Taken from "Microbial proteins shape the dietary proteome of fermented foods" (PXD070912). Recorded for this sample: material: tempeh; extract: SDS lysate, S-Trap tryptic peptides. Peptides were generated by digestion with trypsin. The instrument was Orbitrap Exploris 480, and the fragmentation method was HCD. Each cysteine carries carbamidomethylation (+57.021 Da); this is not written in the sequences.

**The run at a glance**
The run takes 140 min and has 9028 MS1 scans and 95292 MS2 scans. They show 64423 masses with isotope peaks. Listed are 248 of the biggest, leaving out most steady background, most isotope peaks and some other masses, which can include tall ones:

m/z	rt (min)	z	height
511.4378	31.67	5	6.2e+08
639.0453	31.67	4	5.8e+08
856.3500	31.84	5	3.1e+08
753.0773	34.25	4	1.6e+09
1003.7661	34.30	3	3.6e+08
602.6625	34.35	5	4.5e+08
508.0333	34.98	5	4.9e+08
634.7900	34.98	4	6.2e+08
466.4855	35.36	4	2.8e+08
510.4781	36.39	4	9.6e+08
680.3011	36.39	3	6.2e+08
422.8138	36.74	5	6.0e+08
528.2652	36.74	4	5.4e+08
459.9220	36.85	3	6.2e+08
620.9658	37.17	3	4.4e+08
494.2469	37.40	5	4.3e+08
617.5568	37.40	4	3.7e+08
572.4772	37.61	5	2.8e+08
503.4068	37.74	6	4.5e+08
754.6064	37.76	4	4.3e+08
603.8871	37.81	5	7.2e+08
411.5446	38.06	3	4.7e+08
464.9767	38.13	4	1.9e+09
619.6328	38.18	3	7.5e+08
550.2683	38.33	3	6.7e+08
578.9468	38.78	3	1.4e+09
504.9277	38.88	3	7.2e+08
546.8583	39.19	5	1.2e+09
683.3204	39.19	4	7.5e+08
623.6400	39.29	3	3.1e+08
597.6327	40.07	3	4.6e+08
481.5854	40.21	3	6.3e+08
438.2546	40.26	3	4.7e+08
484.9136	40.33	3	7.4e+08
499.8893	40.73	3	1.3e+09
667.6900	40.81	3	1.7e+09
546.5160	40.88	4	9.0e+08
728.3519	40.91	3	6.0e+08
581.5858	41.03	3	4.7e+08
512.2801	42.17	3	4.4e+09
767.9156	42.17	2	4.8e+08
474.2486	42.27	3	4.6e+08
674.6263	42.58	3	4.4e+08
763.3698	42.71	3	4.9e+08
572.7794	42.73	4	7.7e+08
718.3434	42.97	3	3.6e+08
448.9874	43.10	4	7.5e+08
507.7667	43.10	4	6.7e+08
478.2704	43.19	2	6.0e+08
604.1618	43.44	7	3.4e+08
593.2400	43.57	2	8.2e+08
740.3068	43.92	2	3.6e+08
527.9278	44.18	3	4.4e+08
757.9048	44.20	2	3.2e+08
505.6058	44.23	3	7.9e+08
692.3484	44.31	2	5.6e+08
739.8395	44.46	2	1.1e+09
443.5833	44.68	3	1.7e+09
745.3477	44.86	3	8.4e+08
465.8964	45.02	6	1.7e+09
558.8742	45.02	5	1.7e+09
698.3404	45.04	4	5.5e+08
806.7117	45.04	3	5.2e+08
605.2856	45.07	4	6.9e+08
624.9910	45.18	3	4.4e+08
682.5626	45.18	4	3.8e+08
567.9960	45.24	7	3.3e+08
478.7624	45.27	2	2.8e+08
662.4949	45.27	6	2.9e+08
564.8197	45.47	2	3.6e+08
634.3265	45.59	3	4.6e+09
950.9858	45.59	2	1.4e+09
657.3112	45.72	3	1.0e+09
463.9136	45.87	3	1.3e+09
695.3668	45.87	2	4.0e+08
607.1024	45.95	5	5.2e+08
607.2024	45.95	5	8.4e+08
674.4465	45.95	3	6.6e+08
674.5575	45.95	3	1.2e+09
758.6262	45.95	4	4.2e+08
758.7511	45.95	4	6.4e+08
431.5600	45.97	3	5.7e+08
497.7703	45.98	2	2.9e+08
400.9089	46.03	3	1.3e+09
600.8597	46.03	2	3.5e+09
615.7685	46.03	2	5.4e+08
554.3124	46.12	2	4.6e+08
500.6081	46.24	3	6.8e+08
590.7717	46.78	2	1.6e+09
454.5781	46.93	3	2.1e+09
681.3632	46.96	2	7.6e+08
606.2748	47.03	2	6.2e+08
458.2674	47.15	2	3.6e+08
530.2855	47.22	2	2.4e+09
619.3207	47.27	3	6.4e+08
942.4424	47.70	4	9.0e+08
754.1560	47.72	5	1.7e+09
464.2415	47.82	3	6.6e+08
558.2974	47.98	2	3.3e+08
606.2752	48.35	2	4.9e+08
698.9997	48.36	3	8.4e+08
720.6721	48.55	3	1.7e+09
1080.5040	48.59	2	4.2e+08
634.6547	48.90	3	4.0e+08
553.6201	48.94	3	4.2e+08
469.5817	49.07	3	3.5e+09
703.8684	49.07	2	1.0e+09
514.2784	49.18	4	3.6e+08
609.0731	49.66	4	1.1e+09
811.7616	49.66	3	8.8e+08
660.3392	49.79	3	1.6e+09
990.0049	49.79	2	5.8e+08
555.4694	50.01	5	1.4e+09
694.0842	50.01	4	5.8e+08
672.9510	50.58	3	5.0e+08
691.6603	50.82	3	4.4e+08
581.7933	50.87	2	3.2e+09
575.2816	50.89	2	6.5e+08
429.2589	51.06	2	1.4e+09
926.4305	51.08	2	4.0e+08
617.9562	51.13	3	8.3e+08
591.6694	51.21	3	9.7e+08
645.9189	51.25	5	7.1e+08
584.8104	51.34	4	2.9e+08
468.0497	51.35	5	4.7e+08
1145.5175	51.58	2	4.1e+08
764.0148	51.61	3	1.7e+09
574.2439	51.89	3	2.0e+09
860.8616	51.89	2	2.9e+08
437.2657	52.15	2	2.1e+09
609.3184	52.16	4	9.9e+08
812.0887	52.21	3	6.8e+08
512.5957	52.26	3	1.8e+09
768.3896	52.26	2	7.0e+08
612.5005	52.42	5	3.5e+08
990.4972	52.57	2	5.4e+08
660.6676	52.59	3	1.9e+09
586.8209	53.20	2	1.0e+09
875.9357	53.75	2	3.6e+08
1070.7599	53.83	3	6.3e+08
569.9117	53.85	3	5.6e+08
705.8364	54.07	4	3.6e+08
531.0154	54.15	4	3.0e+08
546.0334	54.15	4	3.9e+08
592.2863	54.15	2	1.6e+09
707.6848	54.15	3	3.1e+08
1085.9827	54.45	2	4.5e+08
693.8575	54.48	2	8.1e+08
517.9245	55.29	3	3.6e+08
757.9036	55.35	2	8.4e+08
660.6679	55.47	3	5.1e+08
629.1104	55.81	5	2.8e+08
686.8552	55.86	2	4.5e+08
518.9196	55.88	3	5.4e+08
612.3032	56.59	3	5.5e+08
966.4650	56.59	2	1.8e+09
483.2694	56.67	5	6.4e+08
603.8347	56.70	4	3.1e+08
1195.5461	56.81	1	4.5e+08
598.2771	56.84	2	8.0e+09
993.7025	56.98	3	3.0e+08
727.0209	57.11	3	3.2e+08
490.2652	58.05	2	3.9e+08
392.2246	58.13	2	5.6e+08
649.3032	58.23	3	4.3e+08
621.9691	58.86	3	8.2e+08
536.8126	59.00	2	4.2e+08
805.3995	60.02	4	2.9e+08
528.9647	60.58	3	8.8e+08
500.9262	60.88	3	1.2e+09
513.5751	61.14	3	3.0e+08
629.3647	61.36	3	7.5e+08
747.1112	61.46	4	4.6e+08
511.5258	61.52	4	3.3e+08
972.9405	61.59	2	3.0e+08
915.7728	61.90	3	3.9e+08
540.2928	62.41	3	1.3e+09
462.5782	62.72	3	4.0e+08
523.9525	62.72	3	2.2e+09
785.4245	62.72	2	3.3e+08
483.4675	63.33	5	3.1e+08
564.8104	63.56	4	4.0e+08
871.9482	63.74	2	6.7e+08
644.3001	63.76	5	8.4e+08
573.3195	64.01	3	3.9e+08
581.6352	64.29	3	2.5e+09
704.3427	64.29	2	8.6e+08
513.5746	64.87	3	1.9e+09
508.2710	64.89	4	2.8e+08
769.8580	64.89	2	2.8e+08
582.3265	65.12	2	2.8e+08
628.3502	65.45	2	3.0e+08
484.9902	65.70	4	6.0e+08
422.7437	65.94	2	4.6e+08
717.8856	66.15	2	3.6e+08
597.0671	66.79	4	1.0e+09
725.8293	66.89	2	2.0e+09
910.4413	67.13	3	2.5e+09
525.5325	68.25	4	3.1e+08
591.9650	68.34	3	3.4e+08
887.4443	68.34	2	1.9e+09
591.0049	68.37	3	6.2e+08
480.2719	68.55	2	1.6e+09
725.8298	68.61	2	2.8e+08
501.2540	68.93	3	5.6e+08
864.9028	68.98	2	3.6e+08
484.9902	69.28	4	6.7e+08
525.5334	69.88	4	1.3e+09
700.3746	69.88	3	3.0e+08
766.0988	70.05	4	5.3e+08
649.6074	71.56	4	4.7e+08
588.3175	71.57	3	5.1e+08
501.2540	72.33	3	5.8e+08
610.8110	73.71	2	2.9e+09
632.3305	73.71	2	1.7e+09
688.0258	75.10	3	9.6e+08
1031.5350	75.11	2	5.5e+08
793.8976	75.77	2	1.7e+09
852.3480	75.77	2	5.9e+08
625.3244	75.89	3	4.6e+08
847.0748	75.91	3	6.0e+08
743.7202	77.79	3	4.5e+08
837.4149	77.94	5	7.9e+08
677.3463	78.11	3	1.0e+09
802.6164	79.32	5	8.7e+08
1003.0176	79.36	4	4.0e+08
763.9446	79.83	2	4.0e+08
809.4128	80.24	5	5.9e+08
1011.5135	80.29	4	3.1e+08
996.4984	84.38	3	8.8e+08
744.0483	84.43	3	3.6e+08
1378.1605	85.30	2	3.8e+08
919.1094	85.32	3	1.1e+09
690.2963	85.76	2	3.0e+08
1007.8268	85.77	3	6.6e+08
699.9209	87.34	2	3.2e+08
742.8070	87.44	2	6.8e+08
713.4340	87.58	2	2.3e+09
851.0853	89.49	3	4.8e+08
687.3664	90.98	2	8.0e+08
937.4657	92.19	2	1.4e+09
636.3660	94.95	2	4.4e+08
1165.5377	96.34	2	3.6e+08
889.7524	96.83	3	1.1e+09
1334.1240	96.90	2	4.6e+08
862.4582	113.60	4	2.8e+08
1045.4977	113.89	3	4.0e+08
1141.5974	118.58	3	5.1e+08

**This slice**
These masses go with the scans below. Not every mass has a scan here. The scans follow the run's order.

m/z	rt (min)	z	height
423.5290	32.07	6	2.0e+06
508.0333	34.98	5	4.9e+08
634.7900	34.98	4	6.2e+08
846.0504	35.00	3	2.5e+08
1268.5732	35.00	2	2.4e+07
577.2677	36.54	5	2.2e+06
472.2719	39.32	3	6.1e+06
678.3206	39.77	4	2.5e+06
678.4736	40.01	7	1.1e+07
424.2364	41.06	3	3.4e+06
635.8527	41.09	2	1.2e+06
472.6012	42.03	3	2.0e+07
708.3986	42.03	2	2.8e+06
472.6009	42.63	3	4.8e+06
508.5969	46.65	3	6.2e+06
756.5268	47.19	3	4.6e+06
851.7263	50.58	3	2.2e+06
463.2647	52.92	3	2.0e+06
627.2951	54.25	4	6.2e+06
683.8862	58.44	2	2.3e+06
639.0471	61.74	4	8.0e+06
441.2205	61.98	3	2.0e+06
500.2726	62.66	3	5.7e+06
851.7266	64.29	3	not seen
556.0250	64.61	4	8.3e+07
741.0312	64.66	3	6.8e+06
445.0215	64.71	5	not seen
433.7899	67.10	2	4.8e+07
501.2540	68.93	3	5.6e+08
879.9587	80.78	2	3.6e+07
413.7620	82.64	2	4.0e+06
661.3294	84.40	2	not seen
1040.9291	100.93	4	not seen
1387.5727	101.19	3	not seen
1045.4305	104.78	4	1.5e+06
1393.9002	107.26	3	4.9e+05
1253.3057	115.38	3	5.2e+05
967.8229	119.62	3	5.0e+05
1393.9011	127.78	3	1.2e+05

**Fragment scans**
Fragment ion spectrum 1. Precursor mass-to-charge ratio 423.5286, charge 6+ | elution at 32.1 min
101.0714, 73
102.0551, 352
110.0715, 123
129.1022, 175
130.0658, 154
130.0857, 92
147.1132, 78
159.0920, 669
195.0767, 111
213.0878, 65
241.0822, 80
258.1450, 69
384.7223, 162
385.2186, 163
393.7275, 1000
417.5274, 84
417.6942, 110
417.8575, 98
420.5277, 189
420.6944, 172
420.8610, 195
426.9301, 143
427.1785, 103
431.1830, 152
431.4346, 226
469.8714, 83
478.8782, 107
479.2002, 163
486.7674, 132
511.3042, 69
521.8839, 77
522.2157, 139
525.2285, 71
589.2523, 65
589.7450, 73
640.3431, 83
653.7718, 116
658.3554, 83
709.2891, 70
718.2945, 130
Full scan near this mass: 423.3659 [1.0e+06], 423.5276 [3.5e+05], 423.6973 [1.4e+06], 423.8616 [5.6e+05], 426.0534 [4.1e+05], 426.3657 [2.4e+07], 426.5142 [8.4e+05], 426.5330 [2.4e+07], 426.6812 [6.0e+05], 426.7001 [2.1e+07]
Sequence: (pyro)-QEEEHEQREEQEWPRKEEK 0.90
Explained peaks:
101.07 immonium Q
102.06 immonium E
110.07 immonium H
129.10 y1-H2O
130.07 y2-NH3++
130.09 y1-NH3
147.11 y1
159.09 immonium W
213.09 a2
241.08 b2
258.15 y2-H2O
384.72 y6-H2O++
385.22 y6-NH3++
393.73 y6++
420.53 parent-H2O^6
420.69 parent-NH3^6
420.86 parent-NH3^6 13C
479.20 b11+++
486.77 y7++
511.30 internal PRKE
522.22 b12+++
589.75 b9++
640.34 internal PRKEE
709.29 b11-H2O++
718.29 b11++

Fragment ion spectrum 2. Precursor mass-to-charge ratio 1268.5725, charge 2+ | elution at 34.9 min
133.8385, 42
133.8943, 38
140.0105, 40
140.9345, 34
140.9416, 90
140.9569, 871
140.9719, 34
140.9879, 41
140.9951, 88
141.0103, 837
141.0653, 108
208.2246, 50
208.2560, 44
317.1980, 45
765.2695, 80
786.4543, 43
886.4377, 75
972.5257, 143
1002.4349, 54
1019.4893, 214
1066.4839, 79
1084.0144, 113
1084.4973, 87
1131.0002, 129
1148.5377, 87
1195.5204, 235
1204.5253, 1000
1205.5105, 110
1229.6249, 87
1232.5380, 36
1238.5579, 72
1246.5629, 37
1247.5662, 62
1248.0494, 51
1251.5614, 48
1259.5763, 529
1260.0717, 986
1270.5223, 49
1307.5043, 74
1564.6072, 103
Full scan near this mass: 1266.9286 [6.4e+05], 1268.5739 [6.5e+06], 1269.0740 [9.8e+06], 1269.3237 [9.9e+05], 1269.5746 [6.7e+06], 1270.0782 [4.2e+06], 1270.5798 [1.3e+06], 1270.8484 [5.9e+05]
Sequence: (pyro)-QEEEHEQREEQEWPRKEEK 0.99
Explained peaks:
765.27 b6
786.45 y6
886.44 y13++
972.53 y7
1002.43 b15++
1019.49 y15++
1066.48 b16++
1084.01 y16++
1131.00 b17++
1148.54 y17++
1195.52 b18++
1204.53 y18-NH3++
1229.62 y9
1259.58 parent-H2O++
1260.07 parent-NH3++
1307.50 b10
1564.61 b12

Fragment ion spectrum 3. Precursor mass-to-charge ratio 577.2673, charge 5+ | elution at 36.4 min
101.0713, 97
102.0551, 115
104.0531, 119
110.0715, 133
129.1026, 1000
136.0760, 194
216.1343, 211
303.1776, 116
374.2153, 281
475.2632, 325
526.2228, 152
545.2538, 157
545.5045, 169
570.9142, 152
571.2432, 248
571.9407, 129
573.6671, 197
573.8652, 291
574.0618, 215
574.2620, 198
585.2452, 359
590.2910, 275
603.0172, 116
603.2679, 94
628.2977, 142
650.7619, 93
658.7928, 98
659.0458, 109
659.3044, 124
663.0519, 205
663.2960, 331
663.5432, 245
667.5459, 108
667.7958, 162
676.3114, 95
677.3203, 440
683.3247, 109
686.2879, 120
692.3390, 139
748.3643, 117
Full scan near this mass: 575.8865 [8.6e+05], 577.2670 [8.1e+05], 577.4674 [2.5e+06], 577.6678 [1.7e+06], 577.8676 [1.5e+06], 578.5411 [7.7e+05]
Sequence: SKEASNDHANDMAQKTKDYASDTAQR 0.90
Explained peaks:
101.07 immonium Q
102.06 immonium E
104.05 immonium M
110.07 immonium H
136.08 immonium Y
216.13 b2
303.18 y2
374.22 y3
475.26 y4
571.94 y15+++
573.67 parent-H2O^5
573.87 parent-NH3^5
574.06 parent-NH3^5 13C
574.26 parent-NH3^5 13C2
585.25 b11++
590.29 y5
628.30 y11++
650.76 b12++
659.30 y6-H2O
677.32 y6
686.29 b13++
692.34 y12++
748.36 y7

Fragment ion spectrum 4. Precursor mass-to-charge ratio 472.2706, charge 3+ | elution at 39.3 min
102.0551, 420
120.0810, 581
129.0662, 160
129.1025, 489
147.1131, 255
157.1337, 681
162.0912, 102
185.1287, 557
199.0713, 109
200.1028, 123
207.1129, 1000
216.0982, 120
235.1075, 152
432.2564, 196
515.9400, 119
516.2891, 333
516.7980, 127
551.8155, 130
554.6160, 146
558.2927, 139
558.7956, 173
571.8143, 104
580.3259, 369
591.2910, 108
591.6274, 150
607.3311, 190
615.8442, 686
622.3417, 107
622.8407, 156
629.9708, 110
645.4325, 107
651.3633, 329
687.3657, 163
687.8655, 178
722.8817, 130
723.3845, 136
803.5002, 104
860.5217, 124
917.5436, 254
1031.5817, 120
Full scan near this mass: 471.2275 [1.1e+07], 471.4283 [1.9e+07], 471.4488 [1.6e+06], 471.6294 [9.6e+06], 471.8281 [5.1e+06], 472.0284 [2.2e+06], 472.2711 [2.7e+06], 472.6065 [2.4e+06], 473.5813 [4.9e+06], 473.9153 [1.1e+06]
Sequence: LAAGANGGSAGKLTVK 0.99
Explained peaks:
129.07 internal AG
129.10 y1-H2O
147.11 y1
157.13 a2
185.13 b2
200.10 internal AAG
216.10 internal GSA
551.82 y12++
571.81 y13-NH3++
580.33 y13++
607.33 y14-NH3++
615.84 y14++
645.43 y6
651.36 y15++
803.50 y8
860.52 y9
917.54 y10
1031.58 y11

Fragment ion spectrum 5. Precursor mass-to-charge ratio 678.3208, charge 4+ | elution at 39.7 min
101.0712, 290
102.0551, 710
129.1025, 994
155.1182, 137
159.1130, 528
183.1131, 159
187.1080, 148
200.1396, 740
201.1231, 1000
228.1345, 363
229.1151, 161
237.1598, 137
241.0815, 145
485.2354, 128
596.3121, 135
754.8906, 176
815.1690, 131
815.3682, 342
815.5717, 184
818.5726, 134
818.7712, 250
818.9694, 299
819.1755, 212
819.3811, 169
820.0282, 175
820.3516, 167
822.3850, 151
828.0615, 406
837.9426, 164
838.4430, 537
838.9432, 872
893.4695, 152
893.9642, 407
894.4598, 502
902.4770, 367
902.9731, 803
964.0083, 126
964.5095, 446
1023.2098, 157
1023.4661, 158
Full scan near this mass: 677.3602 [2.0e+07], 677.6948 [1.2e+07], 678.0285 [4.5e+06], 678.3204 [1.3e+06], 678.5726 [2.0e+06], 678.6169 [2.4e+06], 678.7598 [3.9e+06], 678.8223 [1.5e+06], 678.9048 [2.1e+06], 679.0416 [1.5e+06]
Sequence: DISATKTHDIYDSATDNNNNKTGSK 0.60; else something unlisted 0.40
Explained peaks:
129.10 y1-H2O
201.12 a2
229.12 b2
485.24 b9++
828.06 y23+++

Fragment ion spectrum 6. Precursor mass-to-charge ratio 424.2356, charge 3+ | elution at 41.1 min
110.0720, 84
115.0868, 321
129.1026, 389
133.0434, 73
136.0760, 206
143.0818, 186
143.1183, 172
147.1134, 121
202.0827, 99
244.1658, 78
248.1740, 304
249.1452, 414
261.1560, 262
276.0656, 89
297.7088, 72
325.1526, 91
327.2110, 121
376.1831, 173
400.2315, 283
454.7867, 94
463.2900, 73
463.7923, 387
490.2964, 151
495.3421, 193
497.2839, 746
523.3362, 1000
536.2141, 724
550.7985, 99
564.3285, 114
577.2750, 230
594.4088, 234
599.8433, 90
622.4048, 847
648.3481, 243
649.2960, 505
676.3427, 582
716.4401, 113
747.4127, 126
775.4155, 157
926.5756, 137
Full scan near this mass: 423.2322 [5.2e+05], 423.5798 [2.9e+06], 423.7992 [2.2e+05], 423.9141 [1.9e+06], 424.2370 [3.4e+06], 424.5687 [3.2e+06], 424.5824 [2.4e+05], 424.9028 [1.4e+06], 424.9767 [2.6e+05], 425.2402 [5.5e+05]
Sequence: AVRPVVICDNK 0.99
Explained peaks:
129.10 y1-H2O
133.04 immonium C(cam)
143.12 a2
147.11 y1
261.16 y2
325.15 y5++
327.21 b3
376.18 y3
495.34 a5
523.34 b5
536.21 y4
550.80 y9++
594.41 a6
622.40 b6
649.30 y5

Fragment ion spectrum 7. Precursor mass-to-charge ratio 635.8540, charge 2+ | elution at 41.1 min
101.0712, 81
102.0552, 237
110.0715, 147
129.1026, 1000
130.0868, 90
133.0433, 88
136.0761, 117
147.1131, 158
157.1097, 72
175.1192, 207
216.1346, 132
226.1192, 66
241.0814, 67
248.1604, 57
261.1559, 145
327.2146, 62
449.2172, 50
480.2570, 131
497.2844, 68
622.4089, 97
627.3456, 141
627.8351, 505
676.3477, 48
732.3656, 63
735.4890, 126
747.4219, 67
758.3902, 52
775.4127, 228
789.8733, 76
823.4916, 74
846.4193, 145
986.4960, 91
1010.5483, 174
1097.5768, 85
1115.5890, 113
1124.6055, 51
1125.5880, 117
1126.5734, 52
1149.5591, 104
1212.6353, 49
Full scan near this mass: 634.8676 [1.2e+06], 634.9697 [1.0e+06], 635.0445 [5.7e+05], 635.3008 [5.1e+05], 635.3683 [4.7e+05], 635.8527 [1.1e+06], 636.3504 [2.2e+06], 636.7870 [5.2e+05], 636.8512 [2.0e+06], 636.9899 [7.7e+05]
Same neutral mass as scan 6, at another charge and at about the same time. Shared peaks include scan 6's b3, b6, y1 and y2.
Sequence: AVRPVVICDNK 0.99
Explained peaks:
129.10 y1-H2O
130.09 y1-NH3
133.04 immonium C(cam)
147.11 y1
261.16 y2
327.21 b3
622.41 b6
735.49 b7
1010.55 b9

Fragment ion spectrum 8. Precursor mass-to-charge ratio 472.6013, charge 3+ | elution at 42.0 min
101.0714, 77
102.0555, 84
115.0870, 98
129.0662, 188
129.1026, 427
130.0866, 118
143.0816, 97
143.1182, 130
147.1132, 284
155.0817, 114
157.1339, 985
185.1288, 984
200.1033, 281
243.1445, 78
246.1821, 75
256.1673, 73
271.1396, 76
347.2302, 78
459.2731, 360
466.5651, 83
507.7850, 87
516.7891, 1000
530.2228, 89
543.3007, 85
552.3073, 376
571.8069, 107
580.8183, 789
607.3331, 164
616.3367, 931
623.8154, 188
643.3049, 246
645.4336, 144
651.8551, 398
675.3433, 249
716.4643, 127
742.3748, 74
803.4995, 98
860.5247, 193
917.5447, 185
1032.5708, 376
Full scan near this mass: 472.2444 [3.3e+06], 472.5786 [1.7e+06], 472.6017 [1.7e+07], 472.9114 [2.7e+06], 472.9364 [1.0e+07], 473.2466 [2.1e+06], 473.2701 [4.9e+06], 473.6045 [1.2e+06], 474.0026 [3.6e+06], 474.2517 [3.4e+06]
Against scan 4, this peptide measures about 0.99 Da heavier. Recurring here: scan 4's b2, y1, y6, y8, y9 and y10. Moved by the same mass, divided by the ion's charge: scan 4's y11 to 1032.57, y12++ to 552.31, y13++ to 580.82, y14++ to 616.34, y15++ to 651.86.
Sequence: LAAGAN(deam)GGSAGKLTVK 0.99
Explained peaks:
101.07 internal AG-CO
115.09 internal AA-CO
129.07 internal AG
129.10 y1-H2O
130.09 y1-NH3
143.08 internal AA
147.11 y1
157.13 a2
185.13 b2
200.10 internal AAG
246.18 y2
256.17 b3
271.14 internal AAGA
347.23 y3
459.27 y10++
507.79 y11-H2O++
516.79 y11++
543.30 y12-H2O++
552.31 y12++
580.82 y13++
607.33 y14-H2O++
616.34 y14++
645.43 y6
651.86 y15++
716.46 y7
803.50 y8
860.52 y9
917.54 y10
1032.57 y11

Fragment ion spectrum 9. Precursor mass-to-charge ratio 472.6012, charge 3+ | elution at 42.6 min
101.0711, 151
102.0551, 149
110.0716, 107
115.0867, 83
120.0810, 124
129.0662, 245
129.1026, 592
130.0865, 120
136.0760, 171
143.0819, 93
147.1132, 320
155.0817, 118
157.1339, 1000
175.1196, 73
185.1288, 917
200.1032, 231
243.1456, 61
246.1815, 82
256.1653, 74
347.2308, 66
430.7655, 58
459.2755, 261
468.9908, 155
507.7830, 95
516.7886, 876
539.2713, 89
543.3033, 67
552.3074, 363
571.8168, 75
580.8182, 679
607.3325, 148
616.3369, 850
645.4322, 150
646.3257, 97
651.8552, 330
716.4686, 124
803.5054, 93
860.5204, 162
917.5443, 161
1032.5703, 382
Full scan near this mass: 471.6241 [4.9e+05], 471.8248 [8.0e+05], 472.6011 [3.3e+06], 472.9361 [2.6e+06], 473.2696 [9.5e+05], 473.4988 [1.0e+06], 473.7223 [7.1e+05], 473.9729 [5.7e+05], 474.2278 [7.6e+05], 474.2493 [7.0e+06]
The same precursor as scan 8. The peaks in common include scan 8's y10, y10++, y11, y11++, y12++, y13++, y14++ and y15++.
Sequence: LAAGAN(deam)GGSAGKLTVK 0.99
Explained peaks:
101.07 internal AG-CO
115.09 internal AA-CO
129.07 internal AG
129.10 y1-H2O
130.09 y1-NH3
143.08 internal AA
147.11 y1
157.13 a2
185.13 b2
200.10 internal AAG
246.18 y2
256.17 b3
347.23 y3
430.77 y9++
459.28 y10++
507.78 y11-H2O++
516.79 y11++
543.30 y12-H2O++
552.31 y12++
571.82 y13-H2O++
580.82 y13++
607.33 y14-H2O++
616.34 y14++
645.43 y6
651.86 y15++
716.47 y7
803.51 y8
860.52 y9
917.54 y10
1032.57 y11

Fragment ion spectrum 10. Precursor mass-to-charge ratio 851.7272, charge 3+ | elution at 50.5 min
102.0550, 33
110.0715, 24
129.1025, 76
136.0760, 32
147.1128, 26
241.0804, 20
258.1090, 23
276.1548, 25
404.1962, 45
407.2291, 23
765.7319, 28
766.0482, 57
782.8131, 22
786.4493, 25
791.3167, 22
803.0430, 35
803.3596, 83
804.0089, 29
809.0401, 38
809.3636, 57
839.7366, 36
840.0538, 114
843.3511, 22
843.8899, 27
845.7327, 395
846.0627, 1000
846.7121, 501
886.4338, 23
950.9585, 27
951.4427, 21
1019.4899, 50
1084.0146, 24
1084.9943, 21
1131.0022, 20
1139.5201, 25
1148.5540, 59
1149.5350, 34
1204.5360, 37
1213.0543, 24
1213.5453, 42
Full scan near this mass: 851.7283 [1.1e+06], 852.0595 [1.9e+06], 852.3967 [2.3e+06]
Relative to scan 2, the neutral mass is about 17.03 Da heavier. Recurring here: that scan's y6, y13++, y15++ and y16++. Shifted by that mass, divided by the ion's charge: that scan's b17++ to 1139.52.
Sequence: QEEEHEQREEQEWPRKEEK 0.99
Explained peaks:
102.06 immonium E
110.07 immonium H
129.10 y1-H2O
147.11 y1
241.08 b2-NH3
258.11 b2
276.15 y2
782.81 b12-NH3++
786.45 y6
791.32 b12++
809.04 y18+++
845.73 parent-H2O+++
846.06 parent-NH3+++
886.43 y13++
950.96 y14++
1019.49 y15++
1084.01 y16++
1131.00 b17-NH3++
1139.52 b17++
1204.54 y18-NH3++
1213.05 y18++

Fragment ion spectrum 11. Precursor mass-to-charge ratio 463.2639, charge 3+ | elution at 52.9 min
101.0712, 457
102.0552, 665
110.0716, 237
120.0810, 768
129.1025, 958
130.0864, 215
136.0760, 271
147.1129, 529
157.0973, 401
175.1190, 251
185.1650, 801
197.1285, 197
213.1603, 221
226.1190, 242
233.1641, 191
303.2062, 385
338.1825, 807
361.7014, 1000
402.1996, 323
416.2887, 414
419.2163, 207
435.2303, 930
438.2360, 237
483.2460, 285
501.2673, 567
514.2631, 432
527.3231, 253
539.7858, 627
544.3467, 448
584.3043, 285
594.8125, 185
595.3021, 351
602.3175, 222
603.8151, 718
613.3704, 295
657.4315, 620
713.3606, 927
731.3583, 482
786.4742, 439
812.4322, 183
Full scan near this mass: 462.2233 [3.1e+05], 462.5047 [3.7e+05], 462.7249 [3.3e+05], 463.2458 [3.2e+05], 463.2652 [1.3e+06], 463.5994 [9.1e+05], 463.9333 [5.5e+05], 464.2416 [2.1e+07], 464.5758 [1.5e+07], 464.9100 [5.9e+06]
Sequence: KTGDVTELQIGVK 0.99
Explained peaks:
101.07 immonium Q
102.06 immonium E
129.10 y1-H2O
130.09 y1-NH3
147.11 y1
303.21 y3
402.20 b4
416.29 y4
501.27 b5
527.32 y5-NH3
544.35 y5
584.30 b6-H2O
602.32 b6
657.43 y6
731.36 b7
786.47 y7

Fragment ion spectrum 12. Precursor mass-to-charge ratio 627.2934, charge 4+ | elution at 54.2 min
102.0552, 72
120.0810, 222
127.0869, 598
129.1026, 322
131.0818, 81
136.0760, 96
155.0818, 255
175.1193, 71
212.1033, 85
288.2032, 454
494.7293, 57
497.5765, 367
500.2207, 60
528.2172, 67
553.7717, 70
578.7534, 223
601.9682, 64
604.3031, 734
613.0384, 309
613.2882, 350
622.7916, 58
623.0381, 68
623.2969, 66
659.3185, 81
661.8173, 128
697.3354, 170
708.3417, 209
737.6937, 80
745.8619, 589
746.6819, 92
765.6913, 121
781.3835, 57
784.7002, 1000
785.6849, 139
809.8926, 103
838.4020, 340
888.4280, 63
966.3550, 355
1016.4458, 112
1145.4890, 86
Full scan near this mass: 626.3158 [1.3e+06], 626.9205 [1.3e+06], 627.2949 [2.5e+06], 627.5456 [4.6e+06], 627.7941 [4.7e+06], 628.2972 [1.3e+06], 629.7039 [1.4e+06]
Sequence: GPGGDFGDKGGAPADYRPSFGGGPGGR 0.99
Explained peaks:
120.08 immonium F
127.09 a2
136.08 immonium Y
155.08 b2
175.12 y1
212.10 b3
497.58 y15+++
601.97 y19+++
604.30 y12++
613.04 y26++++
613.29 y26++++ 13C
622.79 parent-H2O++++
623.04 parent-NH3++++
659.32 y21+++
661.82 y13++
697.34 y14++
708.34 y22+++
745.86 y15++
746.68 y23+++
765.69 y24+++
781.38 y16++
784.70 y25+++
809.89 y17++
838.40 y18++
888.43 y10
1016.45 b12

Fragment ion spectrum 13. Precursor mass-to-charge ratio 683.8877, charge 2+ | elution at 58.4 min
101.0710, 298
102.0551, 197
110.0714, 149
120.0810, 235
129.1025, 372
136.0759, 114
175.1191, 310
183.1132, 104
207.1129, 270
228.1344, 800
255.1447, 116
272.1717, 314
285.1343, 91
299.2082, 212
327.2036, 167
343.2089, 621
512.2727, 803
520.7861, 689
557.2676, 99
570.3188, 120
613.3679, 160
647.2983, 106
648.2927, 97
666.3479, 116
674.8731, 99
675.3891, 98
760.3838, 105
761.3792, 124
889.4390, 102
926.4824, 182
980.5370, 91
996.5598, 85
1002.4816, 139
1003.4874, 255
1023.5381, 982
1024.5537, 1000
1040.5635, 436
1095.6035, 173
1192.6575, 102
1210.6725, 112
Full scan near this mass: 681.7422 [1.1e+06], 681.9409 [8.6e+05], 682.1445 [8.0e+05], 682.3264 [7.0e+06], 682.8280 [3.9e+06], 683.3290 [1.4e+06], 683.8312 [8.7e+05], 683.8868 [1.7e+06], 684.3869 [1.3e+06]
Sequence: AGVVPPARFEAPR 0.85; else something unlisted 0.15
Explained peaks:
101.07 a2
102.06 immonium E
120.08 immonium F
175.12 y1
228.13 b3
255.14 y2-NH3
272.17 y2
299.21 a4
327.20 b4
343.21 y3
512.27 y9-NH3++
520.79 y9++
570.32 y10++
674.87 parent-H2O++
926.48 y8-NH3
996.56 a10
1023.54 y9-NH3
1024.55 b10
1040.56 y9
1095.60 b11
1192.66 b12

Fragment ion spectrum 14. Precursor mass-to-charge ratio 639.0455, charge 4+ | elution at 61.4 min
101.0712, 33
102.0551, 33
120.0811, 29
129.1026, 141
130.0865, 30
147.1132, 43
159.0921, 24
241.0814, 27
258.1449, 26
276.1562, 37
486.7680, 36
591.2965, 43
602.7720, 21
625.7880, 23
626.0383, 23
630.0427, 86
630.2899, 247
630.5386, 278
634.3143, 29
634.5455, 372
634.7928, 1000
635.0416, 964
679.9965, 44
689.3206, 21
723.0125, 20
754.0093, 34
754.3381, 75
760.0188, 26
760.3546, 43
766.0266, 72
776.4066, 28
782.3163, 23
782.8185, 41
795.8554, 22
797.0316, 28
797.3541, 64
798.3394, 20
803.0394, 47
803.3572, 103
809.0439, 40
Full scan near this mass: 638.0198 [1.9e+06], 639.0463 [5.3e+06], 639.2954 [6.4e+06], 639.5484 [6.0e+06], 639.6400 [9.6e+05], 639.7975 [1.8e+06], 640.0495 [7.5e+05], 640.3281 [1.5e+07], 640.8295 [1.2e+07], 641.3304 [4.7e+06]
Same neutral mass as scan 10, at another charge, but 11 min later. The peaks in common include scan 10's y1, y2 and y18+++.
Sequence: QEEEHEQREEQEWPRKEEK 0.99
Explained peaks:
101.07 a1
102.06 immonium E
129.10 y1-H2O
130.09 y1-NH3
147.11 y1
159.09 immonium W
241.08 b2-NH3
258.14 y2-H2O
276.16 y2
486.77 y7++
591.30 y13+++
634.31 y14+++
634.55 parent-H2O++++
634.79 parent-NH3++++
635.04 parent-NH3++++ 13C
680.00 y15+++
723.01 y16+++
766.03 y17+++
782.32 b12-H2O++
782.82 b12-NH3++
809.04 y18+++

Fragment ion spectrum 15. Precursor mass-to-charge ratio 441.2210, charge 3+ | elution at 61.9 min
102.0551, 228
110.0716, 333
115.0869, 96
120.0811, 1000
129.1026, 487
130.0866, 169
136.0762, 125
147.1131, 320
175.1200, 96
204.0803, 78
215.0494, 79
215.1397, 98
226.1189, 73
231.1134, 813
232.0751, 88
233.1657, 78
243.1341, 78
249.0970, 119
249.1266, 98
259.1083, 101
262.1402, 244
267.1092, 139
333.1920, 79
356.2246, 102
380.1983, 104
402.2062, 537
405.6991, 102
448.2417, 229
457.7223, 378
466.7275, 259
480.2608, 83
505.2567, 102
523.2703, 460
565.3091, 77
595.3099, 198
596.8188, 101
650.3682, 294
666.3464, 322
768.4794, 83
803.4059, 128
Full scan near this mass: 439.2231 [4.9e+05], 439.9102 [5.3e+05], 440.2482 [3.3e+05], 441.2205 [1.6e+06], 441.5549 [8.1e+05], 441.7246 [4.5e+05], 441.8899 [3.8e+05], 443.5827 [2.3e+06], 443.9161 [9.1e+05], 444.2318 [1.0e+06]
Sequence: EFLEHAFSVDK 0.99
Explained peaks:
102.06 a1
110.07 immonium H
120.08 immonium F
129.10 y1-H2O
130.09 y1-NH3
147.11 y1
215.14 internal LE-CO
243.13 internal LE
249.10 internal EH-H2O
249.13 a2
259.11 b2-H2O
262.14 y2
267.11 internal EH
402.21 y7++
448.24 y4
457.72 y8-H2O++
466.73 y8++
523.27 y9++
595.31 y5
666.35 y6
803.41 y7

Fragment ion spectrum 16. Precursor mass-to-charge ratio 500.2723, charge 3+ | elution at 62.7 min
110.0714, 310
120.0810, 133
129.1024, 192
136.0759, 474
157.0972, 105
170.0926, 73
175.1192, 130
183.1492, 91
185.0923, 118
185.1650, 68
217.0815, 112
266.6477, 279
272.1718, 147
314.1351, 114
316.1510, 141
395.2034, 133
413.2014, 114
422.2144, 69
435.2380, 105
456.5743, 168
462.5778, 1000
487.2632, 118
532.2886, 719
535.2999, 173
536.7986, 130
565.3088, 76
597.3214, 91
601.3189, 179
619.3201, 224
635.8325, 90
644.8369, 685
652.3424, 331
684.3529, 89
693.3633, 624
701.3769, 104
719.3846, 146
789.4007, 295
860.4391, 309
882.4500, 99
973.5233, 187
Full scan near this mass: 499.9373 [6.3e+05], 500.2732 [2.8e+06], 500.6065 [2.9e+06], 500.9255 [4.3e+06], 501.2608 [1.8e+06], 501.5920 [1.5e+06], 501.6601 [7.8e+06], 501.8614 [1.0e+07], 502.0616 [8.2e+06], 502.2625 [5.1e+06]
Sequence: IPSEVLAHSYNLR 0.99
Explained peaks:
110.07 immonium H
136.08 immonium Y
157.10 internal PS-CO
175.12 y1
183.15 a2
185.09 internal PS
217.08 internal SE
314.14 internal PSE
316.15 internal SEV
395.20 y6++
413.20 internal PSEV
462.58 y12+++
487.26 y8++
536.80 y9++
565.31 y4
597.32 internal PSEVLA
601.32 y10++
635.83 y11-H2O++
644.84 y11++
652.34 y5
684.35 y12-H2O++
693.36 y12++
789.40 y6
860.44 y7
973.52 y8

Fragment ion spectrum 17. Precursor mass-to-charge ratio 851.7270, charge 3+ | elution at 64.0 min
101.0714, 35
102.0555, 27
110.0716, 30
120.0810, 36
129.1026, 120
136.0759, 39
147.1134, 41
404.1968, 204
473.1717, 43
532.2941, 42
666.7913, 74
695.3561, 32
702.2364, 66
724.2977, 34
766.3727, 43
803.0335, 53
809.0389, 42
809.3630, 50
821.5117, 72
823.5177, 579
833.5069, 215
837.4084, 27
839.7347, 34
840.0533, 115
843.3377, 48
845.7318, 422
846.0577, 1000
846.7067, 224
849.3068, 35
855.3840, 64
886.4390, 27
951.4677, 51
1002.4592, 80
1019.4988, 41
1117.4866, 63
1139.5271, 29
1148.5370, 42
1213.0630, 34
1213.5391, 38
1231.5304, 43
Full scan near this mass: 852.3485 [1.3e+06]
The same precursor as scan 10, but 14 min later. Shared peaks include scan 10's b17++, y1, y13++, y15++, y18++ and y18+++.
Sequence: QEEEHEQREEQEWPRKEEK 0.90
Explained peaks:
101.07 a1
102.06 immonium E
110.07 immonium H
129.10 y1-H2O
147.11 y1
809.04 y18+++
845.73 parent-H2O+++
846.06 parent-NH3+++
886.44 y13++
1019.50 y15++
1139.53 b17++
1148.54 y17++
1213.06 y18++

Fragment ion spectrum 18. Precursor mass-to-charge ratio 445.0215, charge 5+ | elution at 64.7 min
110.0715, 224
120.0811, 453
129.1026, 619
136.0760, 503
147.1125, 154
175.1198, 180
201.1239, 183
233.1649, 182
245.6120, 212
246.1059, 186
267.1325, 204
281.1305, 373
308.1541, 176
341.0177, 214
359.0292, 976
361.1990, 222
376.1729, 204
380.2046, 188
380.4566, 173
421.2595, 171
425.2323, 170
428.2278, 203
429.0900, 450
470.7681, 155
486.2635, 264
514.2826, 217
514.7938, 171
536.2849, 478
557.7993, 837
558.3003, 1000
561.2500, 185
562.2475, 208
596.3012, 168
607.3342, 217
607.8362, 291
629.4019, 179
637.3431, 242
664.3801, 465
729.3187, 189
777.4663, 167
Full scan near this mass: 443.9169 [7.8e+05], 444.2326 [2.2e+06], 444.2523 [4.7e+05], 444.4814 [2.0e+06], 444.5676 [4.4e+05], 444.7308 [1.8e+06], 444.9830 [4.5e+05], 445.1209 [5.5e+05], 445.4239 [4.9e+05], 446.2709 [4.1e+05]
Sequence: RVGDADDITSSLAHAHVDWR 0.90
Explained peaks:
110.07 immonium H
120.08 b2-NH3++
175.12 y1
361.20 y2
428.23 b4
596.30 y10++
729.32 b7
Likely also present: THHNAVSSYIKDVFR, charge 4, m/z 444.23; its peaks: b3 376.17, y3 421.26, y4 536.28, y5 664.38, y6 777.47

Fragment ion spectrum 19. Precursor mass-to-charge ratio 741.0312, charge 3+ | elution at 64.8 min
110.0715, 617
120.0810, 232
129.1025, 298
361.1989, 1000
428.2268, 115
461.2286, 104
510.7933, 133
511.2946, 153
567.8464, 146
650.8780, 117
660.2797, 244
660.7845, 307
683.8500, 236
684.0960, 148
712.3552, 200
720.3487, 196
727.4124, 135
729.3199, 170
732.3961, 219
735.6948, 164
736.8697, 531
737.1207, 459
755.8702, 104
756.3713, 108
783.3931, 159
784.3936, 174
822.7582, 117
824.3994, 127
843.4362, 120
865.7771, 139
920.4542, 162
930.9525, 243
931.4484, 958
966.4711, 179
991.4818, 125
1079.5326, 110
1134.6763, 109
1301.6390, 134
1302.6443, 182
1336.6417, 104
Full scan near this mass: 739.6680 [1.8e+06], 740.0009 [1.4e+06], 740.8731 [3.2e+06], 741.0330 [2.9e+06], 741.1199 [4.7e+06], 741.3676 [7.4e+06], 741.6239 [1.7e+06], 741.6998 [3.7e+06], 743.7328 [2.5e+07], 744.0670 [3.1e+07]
Same neutral mass as scan 18, at another charge and at about the same time. Recurring here: that scan's b4, b7 and y2.
Sequence: RVGDADDITSSLAHAHVDWR 0.90
Explained peaks:
110.07 immonium H
120.08 b2-NH3++
361.20 y2
428.23 b4
712.36 y5
729.32 b7
783.39 y6
824.40 b8-H2O
920.45 y7
930.95 b18++
991.48 y8
1301.64 b13
1302.64 b13 13C

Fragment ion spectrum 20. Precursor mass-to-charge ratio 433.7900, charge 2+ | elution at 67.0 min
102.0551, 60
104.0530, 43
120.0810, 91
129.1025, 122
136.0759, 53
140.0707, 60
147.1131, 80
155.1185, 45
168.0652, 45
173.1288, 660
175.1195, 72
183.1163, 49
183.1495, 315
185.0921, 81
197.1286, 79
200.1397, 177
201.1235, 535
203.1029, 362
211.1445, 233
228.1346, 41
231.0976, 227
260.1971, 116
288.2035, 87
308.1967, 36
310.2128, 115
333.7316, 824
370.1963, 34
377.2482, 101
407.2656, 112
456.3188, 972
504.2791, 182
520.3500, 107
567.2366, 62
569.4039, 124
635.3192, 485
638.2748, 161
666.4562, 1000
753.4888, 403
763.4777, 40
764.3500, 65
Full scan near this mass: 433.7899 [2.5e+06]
Sequence: ISPLPVLK 0.50; else ISPIPVLK 0.50
Explained peaks (first sequence):
129.10 y1-H2O
147.11 y1
173.13 a2
183.15 internal PL-CO
185.09 internal SP
197.13 internal PV
201.12 b2
211.14 internal PL
260.20 y2
308.20 internal PLP
310.21 internal LPV
333.73 y6++
377.25 y7++
407.27 internal PLPV
456.32 y4
520.35 internal PLPVL
569.40 y5
666.46 y6
753.49 y7

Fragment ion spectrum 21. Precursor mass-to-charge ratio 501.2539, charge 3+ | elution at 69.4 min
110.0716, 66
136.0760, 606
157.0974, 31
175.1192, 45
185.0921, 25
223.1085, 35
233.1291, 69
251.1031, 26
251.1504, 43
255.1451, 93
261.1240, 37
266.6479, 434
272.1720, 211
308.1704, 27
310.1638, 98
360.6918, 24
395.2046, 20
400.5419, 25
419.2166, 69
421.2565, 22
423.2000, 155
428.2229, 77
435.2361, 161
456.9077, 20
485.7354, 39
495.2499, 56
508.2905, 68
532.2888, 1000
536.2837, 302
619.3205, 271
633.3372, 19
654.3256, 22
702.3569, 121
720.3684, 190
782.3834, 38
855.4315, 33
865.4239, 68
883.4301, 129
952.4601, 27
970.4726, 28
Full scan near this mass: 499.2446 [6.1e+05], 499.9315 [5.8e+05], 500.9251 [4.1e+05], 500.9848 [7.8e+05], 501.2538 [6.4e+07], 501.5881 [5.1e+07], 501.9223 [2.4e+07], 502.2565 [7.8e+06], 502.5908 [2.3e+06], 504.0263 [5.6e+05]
Sequence: no confident match

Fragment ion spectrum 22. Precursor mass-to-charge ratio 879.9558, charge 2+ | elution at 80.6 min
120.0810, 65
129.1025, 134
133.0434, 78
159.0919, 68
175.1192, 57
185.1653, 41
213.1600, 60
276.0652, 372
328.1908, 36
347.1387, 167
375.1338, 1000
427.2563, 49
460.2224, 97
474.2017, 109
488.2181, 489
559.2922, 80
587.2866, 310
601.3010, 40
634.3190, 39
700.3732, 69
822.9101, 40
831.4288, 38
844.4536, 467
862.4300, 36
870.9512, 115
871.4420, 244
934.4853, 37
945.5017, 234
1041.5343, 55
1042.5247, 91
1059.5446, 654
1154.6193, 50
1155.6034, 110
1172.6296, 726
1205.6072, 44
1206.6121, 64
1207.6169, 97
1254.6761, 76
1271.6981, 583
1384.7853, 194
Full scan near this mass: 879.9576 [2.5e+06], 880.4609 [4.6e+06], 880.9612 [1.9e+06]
Sequence: CDVIVINTPLTEQTR 0.99
Explained peaks:
133.04 a1
175.12 y1
185.17 internal VI-CO
213.16 internal VI
276.07 b2
347.14 a3
375.13 b3
427.26 internal DVIV
460.22 a4
488.22 b4
559.29 a5
587.29 b5
634.32 y5
700.37 b6
844.45 y7
870.95 parent-H2O++
871.44 parent-NH3++
945.50 y8
1041.53 y9-H2O
1042.52 y9-NH3
1059.54 y9
1154.62 y10-H2O
1155.60 y10-NH3
1172.63 y10
1254.68 y11-NH3
1271.70 y11
1384.79 y12

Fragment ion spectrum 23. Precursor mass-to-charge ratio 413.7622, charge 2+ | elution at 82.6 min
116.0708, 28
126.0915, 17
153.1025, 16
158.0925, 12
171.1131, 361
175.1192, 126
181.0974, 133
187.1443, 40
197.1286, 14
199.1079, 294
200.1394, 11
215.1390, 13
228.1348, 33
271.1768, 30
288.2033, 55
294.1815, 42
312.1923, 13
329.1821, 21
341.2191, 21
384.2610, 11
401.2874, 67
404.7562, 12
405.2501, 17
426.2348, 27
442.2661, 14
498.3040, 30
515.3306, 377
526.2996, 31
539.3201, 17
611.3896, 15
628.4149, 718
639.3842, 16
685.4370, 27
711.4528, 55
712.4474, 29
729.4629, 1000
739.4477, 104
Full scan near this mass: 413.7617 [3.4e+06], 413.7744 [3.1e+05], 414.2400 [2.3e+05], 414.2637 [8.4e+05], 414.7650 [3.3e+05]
Sequence: PTINILR 0.99
Explained peaks:
158.09 y1-NH3
171.11 a2
175.12 y1
181.10 b2-H2O
187.14 internal TI-CO
197.13 internal TI-H2O
199.11 b2
200.14 internal IN-CO
215.14 internal TI
228.13 internal IN
271.18 y2-NH3
288.20 y2
294.18 b3-H2O
312.19 b3
329.18 internal TIN
341.22 internal INI
384.26 y3-NH3
401.29 y3
404.76 parent-H2O++
405.25 parent-NH3++
426.23 b4
442.27 internal TINI
498.30 y4-NH3
515.33 y4
539.32 b5
611.39 y5-NH3
628.41 y5
711.45 y6-H2O
729.46 y6

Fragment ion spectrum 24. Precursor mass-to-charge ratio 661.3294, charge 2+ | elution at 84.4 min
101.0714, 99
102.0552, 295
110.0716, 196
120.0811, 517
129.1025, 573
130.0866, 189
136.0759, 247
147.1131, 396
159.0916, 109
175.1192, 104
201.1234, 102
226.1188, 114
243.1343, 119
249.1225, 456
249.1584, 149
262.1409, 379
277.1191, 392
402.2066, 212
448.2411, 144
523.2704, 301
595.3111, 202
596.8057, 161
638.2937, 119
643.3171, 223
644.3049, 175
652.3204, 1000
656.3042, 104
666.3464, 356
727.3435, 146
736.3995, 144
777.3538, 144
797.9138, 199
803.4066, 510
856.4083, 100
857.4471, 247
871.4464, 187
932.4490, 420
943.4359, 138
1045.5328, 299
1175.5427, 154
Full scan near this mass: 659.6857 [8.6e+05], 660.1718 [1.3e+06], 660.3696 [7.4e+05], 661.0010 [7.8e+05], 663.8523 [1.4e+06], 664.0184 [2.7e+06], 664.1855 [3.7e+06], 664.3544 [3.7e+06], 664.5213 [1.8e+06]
The same neutral mass as scan 15, at another charge, but 23 min later. Shared peaks include scan 15's y1, y2, y4, y5, y6, y7, y7++ and y9++.
Sequence: EFLEHAFSVDK 0.99
Explained peaks:
102.06 a1
110.07 immonium H
120.08 immonium F
129.10 y1-H2O
130.09 y1-NH3
147.11 y1
243.13 internal LE
249.12 a2
262.14 y2
277.12 b2
402.21 y7++
448.24 y4
523.27 y9++
595.31 y5
596.81 y10++
638.29 b5-H2O
652.32 parent-H2O++
656.30 b5
666.35 y6
727.34 b6
803.41 y7
856.41 b7-H2O
932.45 y8
943.44 b8-H2O
1045.53 y9
1175.54 b10

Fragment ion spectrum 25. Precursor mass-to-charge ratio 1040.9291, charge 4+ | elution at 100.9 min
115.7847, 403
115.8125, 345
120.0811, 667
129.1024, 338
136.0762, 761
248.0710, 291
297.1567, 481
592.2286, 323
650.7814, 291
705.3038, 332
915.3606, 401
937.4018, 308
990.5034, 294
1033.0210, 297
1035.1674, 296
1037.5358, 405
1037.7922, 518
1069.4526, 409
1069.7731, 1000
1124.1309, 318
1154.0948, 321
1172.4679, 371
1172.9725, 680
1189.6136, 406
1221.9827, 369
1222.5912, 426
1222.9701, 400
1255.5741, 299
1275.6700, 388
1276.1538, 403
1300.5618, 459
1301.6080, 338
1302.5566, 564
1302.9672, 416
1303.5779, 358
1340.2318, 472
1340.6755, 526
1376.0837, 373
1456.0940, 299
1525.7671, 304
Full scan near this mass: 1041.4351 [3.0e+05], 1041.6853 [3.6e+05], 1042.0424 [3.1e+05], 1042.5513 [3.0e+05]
Sequence: SCICALSYPAQCFCVDITDFCYEPCKPS(-h2o)EDDKEN 0.10; else SCICALSYPAQCFCVDITDFCYEPCKPSED(-h2o)DKEN 0.05; else SCICALSYPAQCFCVDITDFCYEPCKPSEDD(-h2o)KEN 0.05; else SCICALSYPAQCFCVDITDFCYEPCKPSEDDKE(-h2o)N 0.05; else something unlisted 0.75
Explained peaks (first sequence):
120.08 immonium F
136.08 immonium Y
248.07 b2
297.16 internal PAQ
592.23 b5
650.78 y11++
705.30 b6
915.36 y8
937.40 b8-H2O
1069.45 y26+++
1172.47 y19++
1172.97 y19++ 13C
1221.98 y20++
1300.56 y11

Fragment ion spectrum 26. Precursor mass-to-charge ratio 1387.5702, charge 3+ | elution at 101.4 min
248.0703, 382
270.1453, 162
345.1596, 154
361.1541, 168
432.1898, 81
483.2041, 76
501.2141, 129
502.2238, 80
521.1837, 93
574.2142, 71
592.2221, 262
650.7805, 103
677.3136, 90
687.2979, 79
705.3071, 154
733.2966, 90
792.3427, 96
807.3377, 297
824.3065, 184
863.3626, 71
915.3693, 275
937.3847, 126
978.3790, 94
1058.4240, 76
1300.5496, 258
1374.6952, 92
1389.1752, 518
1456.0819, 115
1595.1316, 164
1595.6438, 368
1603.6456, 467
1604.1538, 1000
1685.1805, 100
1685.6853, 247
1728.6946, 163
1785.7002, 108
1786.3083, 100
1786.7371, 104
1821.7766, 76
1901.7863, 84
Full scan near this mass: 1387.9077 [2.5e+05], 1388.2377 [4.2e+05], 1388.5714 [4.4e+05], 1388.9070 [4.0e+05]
Sequence: SCICALSYPAQCFCVDITDFCYEPCKPS(-h2o)EDDKEN 0.15; else SCICALSYPAQCFCVDITDFCYEPCKPSED(-h2o)DKEN 0.05; else SCICALSYPAQCFCVDITDFCYEPCKPSEDD(-h2o)KEN 0.05; else SCICALSYPAQCFCVDITDFCYEPCKPSE(-h2o)DDKEN 0.05; else something unlisted 0.70
Explained peaks (first sequence):
248.07 b2
345.16 internal ICA
361.15 b3
432.19 internal CALS
521.18 b4
574.21 b5-H2O
592.22 b5
650.78 y11++
677.31 a6
687.30 b6-H2O
705.31 b6
792.34 b7
915.37 y8
937.38 b8-H2O
1058.42 y17++
1300.55 y11
1595.13 y26-NH3++
1595.64 y26-NH3++ 13C
1603.65 y26++
1604.15 y26++ 13C
1685.18 y27++
1685.69 y27++ 13C
1728.69 y28++

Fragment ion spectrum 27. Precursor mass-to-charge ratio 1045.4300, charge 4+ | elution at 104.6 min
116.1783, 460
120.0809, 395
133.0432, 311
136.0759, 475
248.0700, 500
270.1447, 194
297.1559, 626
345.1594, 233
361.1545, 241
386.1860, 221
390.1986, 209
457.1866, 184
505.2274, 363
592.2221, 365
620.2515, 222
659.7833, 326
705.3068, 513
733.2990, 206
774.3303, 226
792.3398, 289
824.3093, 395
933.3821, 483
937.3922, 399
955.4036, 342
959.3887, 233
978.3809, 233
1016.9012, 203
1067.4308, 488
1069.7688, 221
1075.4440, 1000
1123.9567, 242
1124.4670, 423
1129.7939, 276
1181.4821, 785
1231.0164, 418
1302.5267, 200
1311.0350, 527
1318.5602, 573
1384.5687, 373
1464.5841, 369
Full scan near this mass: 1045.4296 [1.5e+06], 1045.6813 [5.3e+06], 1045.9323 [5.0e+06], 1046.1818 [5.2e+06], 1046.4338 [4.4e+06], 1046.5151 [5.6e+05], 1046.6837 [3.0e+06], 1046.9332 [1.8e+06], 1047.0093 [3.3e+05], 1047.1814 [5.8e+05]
Sequence: SCICALSYPAQCFCVDITDFCYEPCKPSEDDKEN 0.99
Explained peaks:
120.08 immonium F
133.04 immonium C(cam)
136.08 immonium Y
248.07 b2
297.16 internal PAQ
345.16 internal ICA
361.15 b3
386.19 internal PCK
390.20 y3
457.19 internal PAQC
505.23 y4
592.22 b5
620.25 y5
659.78 y11++
705.31 b6
774.33 b7-H2O
792.34 b7
933.38 y8
937.39 b8-H2O
955.40 b8
959.39 y15++
1016.90 y16++
1067.43 y17++
1075.44 y26+++
1123.96 y18++
1124.47 y18++ 13C
1129.79 y27+++
1181.48 y19++
1231.02 y20++
1302.53 y21-NH3++
1311.04 y21++
1318.56 y11
1384.57 y22++
1464.58 y23++

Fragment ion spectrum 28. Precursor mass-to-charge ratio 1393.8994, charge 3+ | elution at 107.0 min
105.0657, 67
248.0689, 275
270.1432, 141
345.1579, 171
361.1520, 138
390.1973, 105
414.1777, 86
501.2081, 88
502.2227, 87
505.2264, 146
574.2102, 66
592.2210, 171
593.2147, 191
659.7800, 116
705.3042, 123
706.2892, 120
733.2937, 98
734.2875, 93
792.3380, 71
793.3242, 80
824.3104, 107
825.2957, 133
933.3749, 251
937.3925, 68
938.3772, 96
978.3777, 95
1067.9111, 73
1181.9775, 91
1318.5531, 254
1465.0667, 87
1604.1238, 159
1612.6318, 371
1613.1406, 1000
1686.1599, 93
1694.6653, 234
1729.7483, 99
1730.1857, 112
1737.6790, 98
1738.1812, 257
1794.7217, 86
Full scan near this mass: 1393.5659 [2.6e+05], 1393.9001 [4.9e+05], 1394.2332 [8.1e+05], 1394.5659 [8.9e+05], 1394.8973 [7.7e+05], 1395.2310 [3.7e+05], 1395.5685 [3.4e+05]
Sequence: unknown

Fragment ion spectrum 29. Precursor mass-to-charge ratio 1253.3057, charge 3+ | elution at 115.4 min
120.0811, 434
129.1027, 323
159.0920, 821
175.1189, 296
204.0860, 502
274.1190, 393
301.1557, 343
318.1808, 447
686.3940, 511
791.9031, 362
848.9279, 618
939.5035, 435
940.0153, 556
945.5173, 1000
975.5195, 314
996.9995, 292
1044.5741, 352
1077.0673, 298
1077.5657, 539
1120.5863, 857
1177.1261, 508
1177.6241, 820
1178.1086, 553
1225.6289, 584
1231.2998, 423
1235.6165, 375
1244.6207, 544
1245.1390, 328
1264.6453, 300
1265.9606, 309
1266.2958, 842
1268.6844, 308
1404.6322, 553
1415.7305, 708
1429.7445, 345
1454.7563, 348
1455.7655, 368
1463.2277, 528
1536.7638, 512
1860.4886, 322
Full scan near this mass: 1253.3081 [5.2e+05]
Sequence: LRHNIGQTSSPDIYNPQAGSVTTATSLDFPALSWL 0.60; else something unlisted 0.40
Explained peaks:
120.08 immonium F
159.09 immonium W
318.18 y2
686.39 y6
791.90 b14++
848.93 b15++
997.00 b18++
1463.23 b28++
1536.76 b29++

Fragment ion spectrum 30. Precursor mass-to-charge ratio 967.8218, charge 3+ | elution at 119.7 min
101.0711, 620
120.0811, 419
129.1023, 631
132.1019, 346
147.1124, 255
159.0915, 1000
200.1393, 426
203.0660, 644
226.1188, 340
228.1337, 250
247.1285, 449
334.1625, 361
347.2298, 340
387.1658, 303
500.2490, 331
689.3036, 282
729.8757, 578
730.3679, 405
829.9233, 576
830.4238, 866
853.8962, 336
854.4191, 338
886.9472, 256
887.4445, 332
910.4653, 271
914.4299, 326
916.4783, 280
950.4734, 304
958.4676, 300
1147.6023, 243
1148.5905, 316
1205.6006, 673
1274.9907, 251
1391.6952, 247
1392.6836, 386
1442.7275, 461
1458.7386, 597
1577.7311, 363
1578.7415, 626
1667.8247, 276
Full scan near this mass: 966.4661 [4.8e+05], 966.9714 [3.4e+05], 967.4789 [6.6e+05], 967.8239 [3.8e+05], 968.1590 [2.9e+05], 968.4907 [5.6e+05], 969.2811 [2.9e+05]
Sequence: EAWLIDSIEKQEPQPLEAYDLVSDL 0.90
Explained peaks:
101.07 immonium Q
132.10 y1
159.09 immonium W
247.13 y2
334.16 y3
387.17 b3
500.25 b4
910.47 b8-H2O
1667.82 b14

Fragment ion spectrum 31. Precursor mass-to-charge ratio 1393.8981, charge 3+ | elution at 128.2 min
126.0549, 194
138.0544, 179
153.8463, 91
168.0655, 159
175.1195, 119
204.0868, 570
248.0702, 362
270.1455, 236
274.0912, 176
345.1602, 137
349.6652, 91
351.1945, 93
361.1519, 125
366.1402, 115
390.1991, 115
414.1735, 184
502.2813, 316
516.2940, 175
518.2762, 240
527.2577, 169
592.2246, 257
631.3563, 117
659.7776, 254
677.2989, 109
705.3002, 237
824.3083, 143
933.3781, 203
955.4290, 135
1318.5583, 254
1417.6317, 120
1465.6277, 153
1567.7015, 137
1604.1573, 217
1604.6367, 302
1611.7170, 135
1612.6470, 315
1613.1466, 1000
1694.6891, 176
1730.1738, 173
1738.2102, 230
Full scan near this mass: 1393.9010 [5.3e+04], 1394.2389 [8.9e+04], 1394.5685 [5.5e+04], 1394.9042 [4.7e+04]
Compared with scan 27, the neutral mass is about 0.98 Da heavier. The peaks in common include that scan's b2, b3, b5, b6, y3, y8, y11 and y11++.
Sequence: SCICALSYPAQ(deam)CFCVDITDFCYEPCKPSEDDKEN 0.70; else something unlisted 0.30
Explained peaks:
248.07 b2
345.16 internal ICA
361.15 b3
366.14 y6-H2O++
390.20 y3
592.22 b5
659.78 y11++
705.30 b6
933.38 y8
1318.56 y11
1604.16 y26-H2O++
1604.64 y26-NH3++
1613.15 y26++
1694.69 y27++
1738.21 y28++

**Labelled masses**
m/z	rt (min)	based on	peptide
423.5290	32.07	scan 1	(pyro)-QEEEHEQREEQEWPRKEEK
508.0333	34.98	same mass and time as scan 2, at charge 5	(pyro)-QEEEHEQREEQEWPRKEEK
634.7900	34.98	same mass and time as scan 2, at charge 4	(pyro)-QEEEHEQREEQEWPRKEEK
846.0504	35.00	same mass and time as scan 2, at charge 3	(pyro)-QEEEHEQREEQEWPRKEEK
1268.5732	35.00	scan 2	(pyro)-QEEEHEQREEQEWPRKEEK
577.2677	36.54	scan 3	SKEASNDHANDMAQKTKDYASDTAQR
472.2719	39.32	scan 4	LAAGANGGSAGKLTVK
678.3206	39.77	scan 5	DISATKTHDIYDSATDNNNNKTGSK (uncertain)
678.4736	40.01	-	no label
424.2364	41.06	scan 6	AVRPVVICDNK
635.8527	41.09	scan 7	AVRPVVICDNK
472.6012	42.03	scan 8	LAAGAN(deam)GGSAGKLTVK
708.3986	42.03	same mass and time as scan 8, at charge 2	LAAGAN(deam)GGSAGKLTVK
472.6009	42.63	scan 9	LAAGAN(deam)GGSAGKLTVK
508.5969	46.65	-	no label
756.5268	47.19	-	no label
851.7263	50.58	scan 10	QEEEHEQREEQEWPRKEEK
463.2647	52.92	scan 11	KTGDVTELQIGVK
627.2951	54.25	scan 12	GPGGDFGDKGGAPADYRPSFGGGPGGR
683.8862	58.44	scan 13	AGVVPPARFEAPR
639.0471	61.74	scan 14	QEEEHEQREEQEWPRKEEK
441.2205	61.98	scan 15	EFLEHAFSVDK
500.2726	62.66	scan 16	IPSEVLAHSYNLR
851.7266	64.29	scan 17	QEEEHEQREEQEWPRKEEK
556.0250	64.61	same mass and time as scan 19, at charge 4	RVGDADDITSSLAHAHVDWR
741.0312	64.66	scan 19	RVGDADDITSSLAHAHVDWR
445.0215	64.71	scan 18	RVGDADDITSSLAHAHVDWR
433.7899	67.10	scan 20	ISPLPVLK (I or L uncertain)
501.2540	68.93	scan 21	no label
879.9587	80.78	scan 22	CDVIVINTPLTEQTR
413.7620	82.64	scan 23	PTINILR
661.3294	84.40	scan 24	EFLEHAFSVDK
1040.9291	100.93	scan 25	SCICALSYPAQCFCVDITDFCYEPCKPS(-h2o)EDDKEN (only a guess)
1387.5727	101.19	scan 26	SCICALSYPAQCFCVDITDFCYEPCKPS(-h2o)EDDKEN (only a guess)
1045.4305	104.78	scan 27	SCICALSYPAQCFCVDITDFCYEPCKPSEDDKEN
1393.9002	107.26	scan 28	no label
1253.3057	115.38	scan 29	LRHNIGQTSSPDIYNPQAGSVTTATSLDFPALSWL (uncertain)
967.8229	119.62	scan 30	EAWLIDSIEKQEPQPLEAYDLVSDL
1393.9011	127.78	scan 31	SCICALSYPAQ(deam)CFCVDITDFCYEPCKPSEDDKEN (uncertain)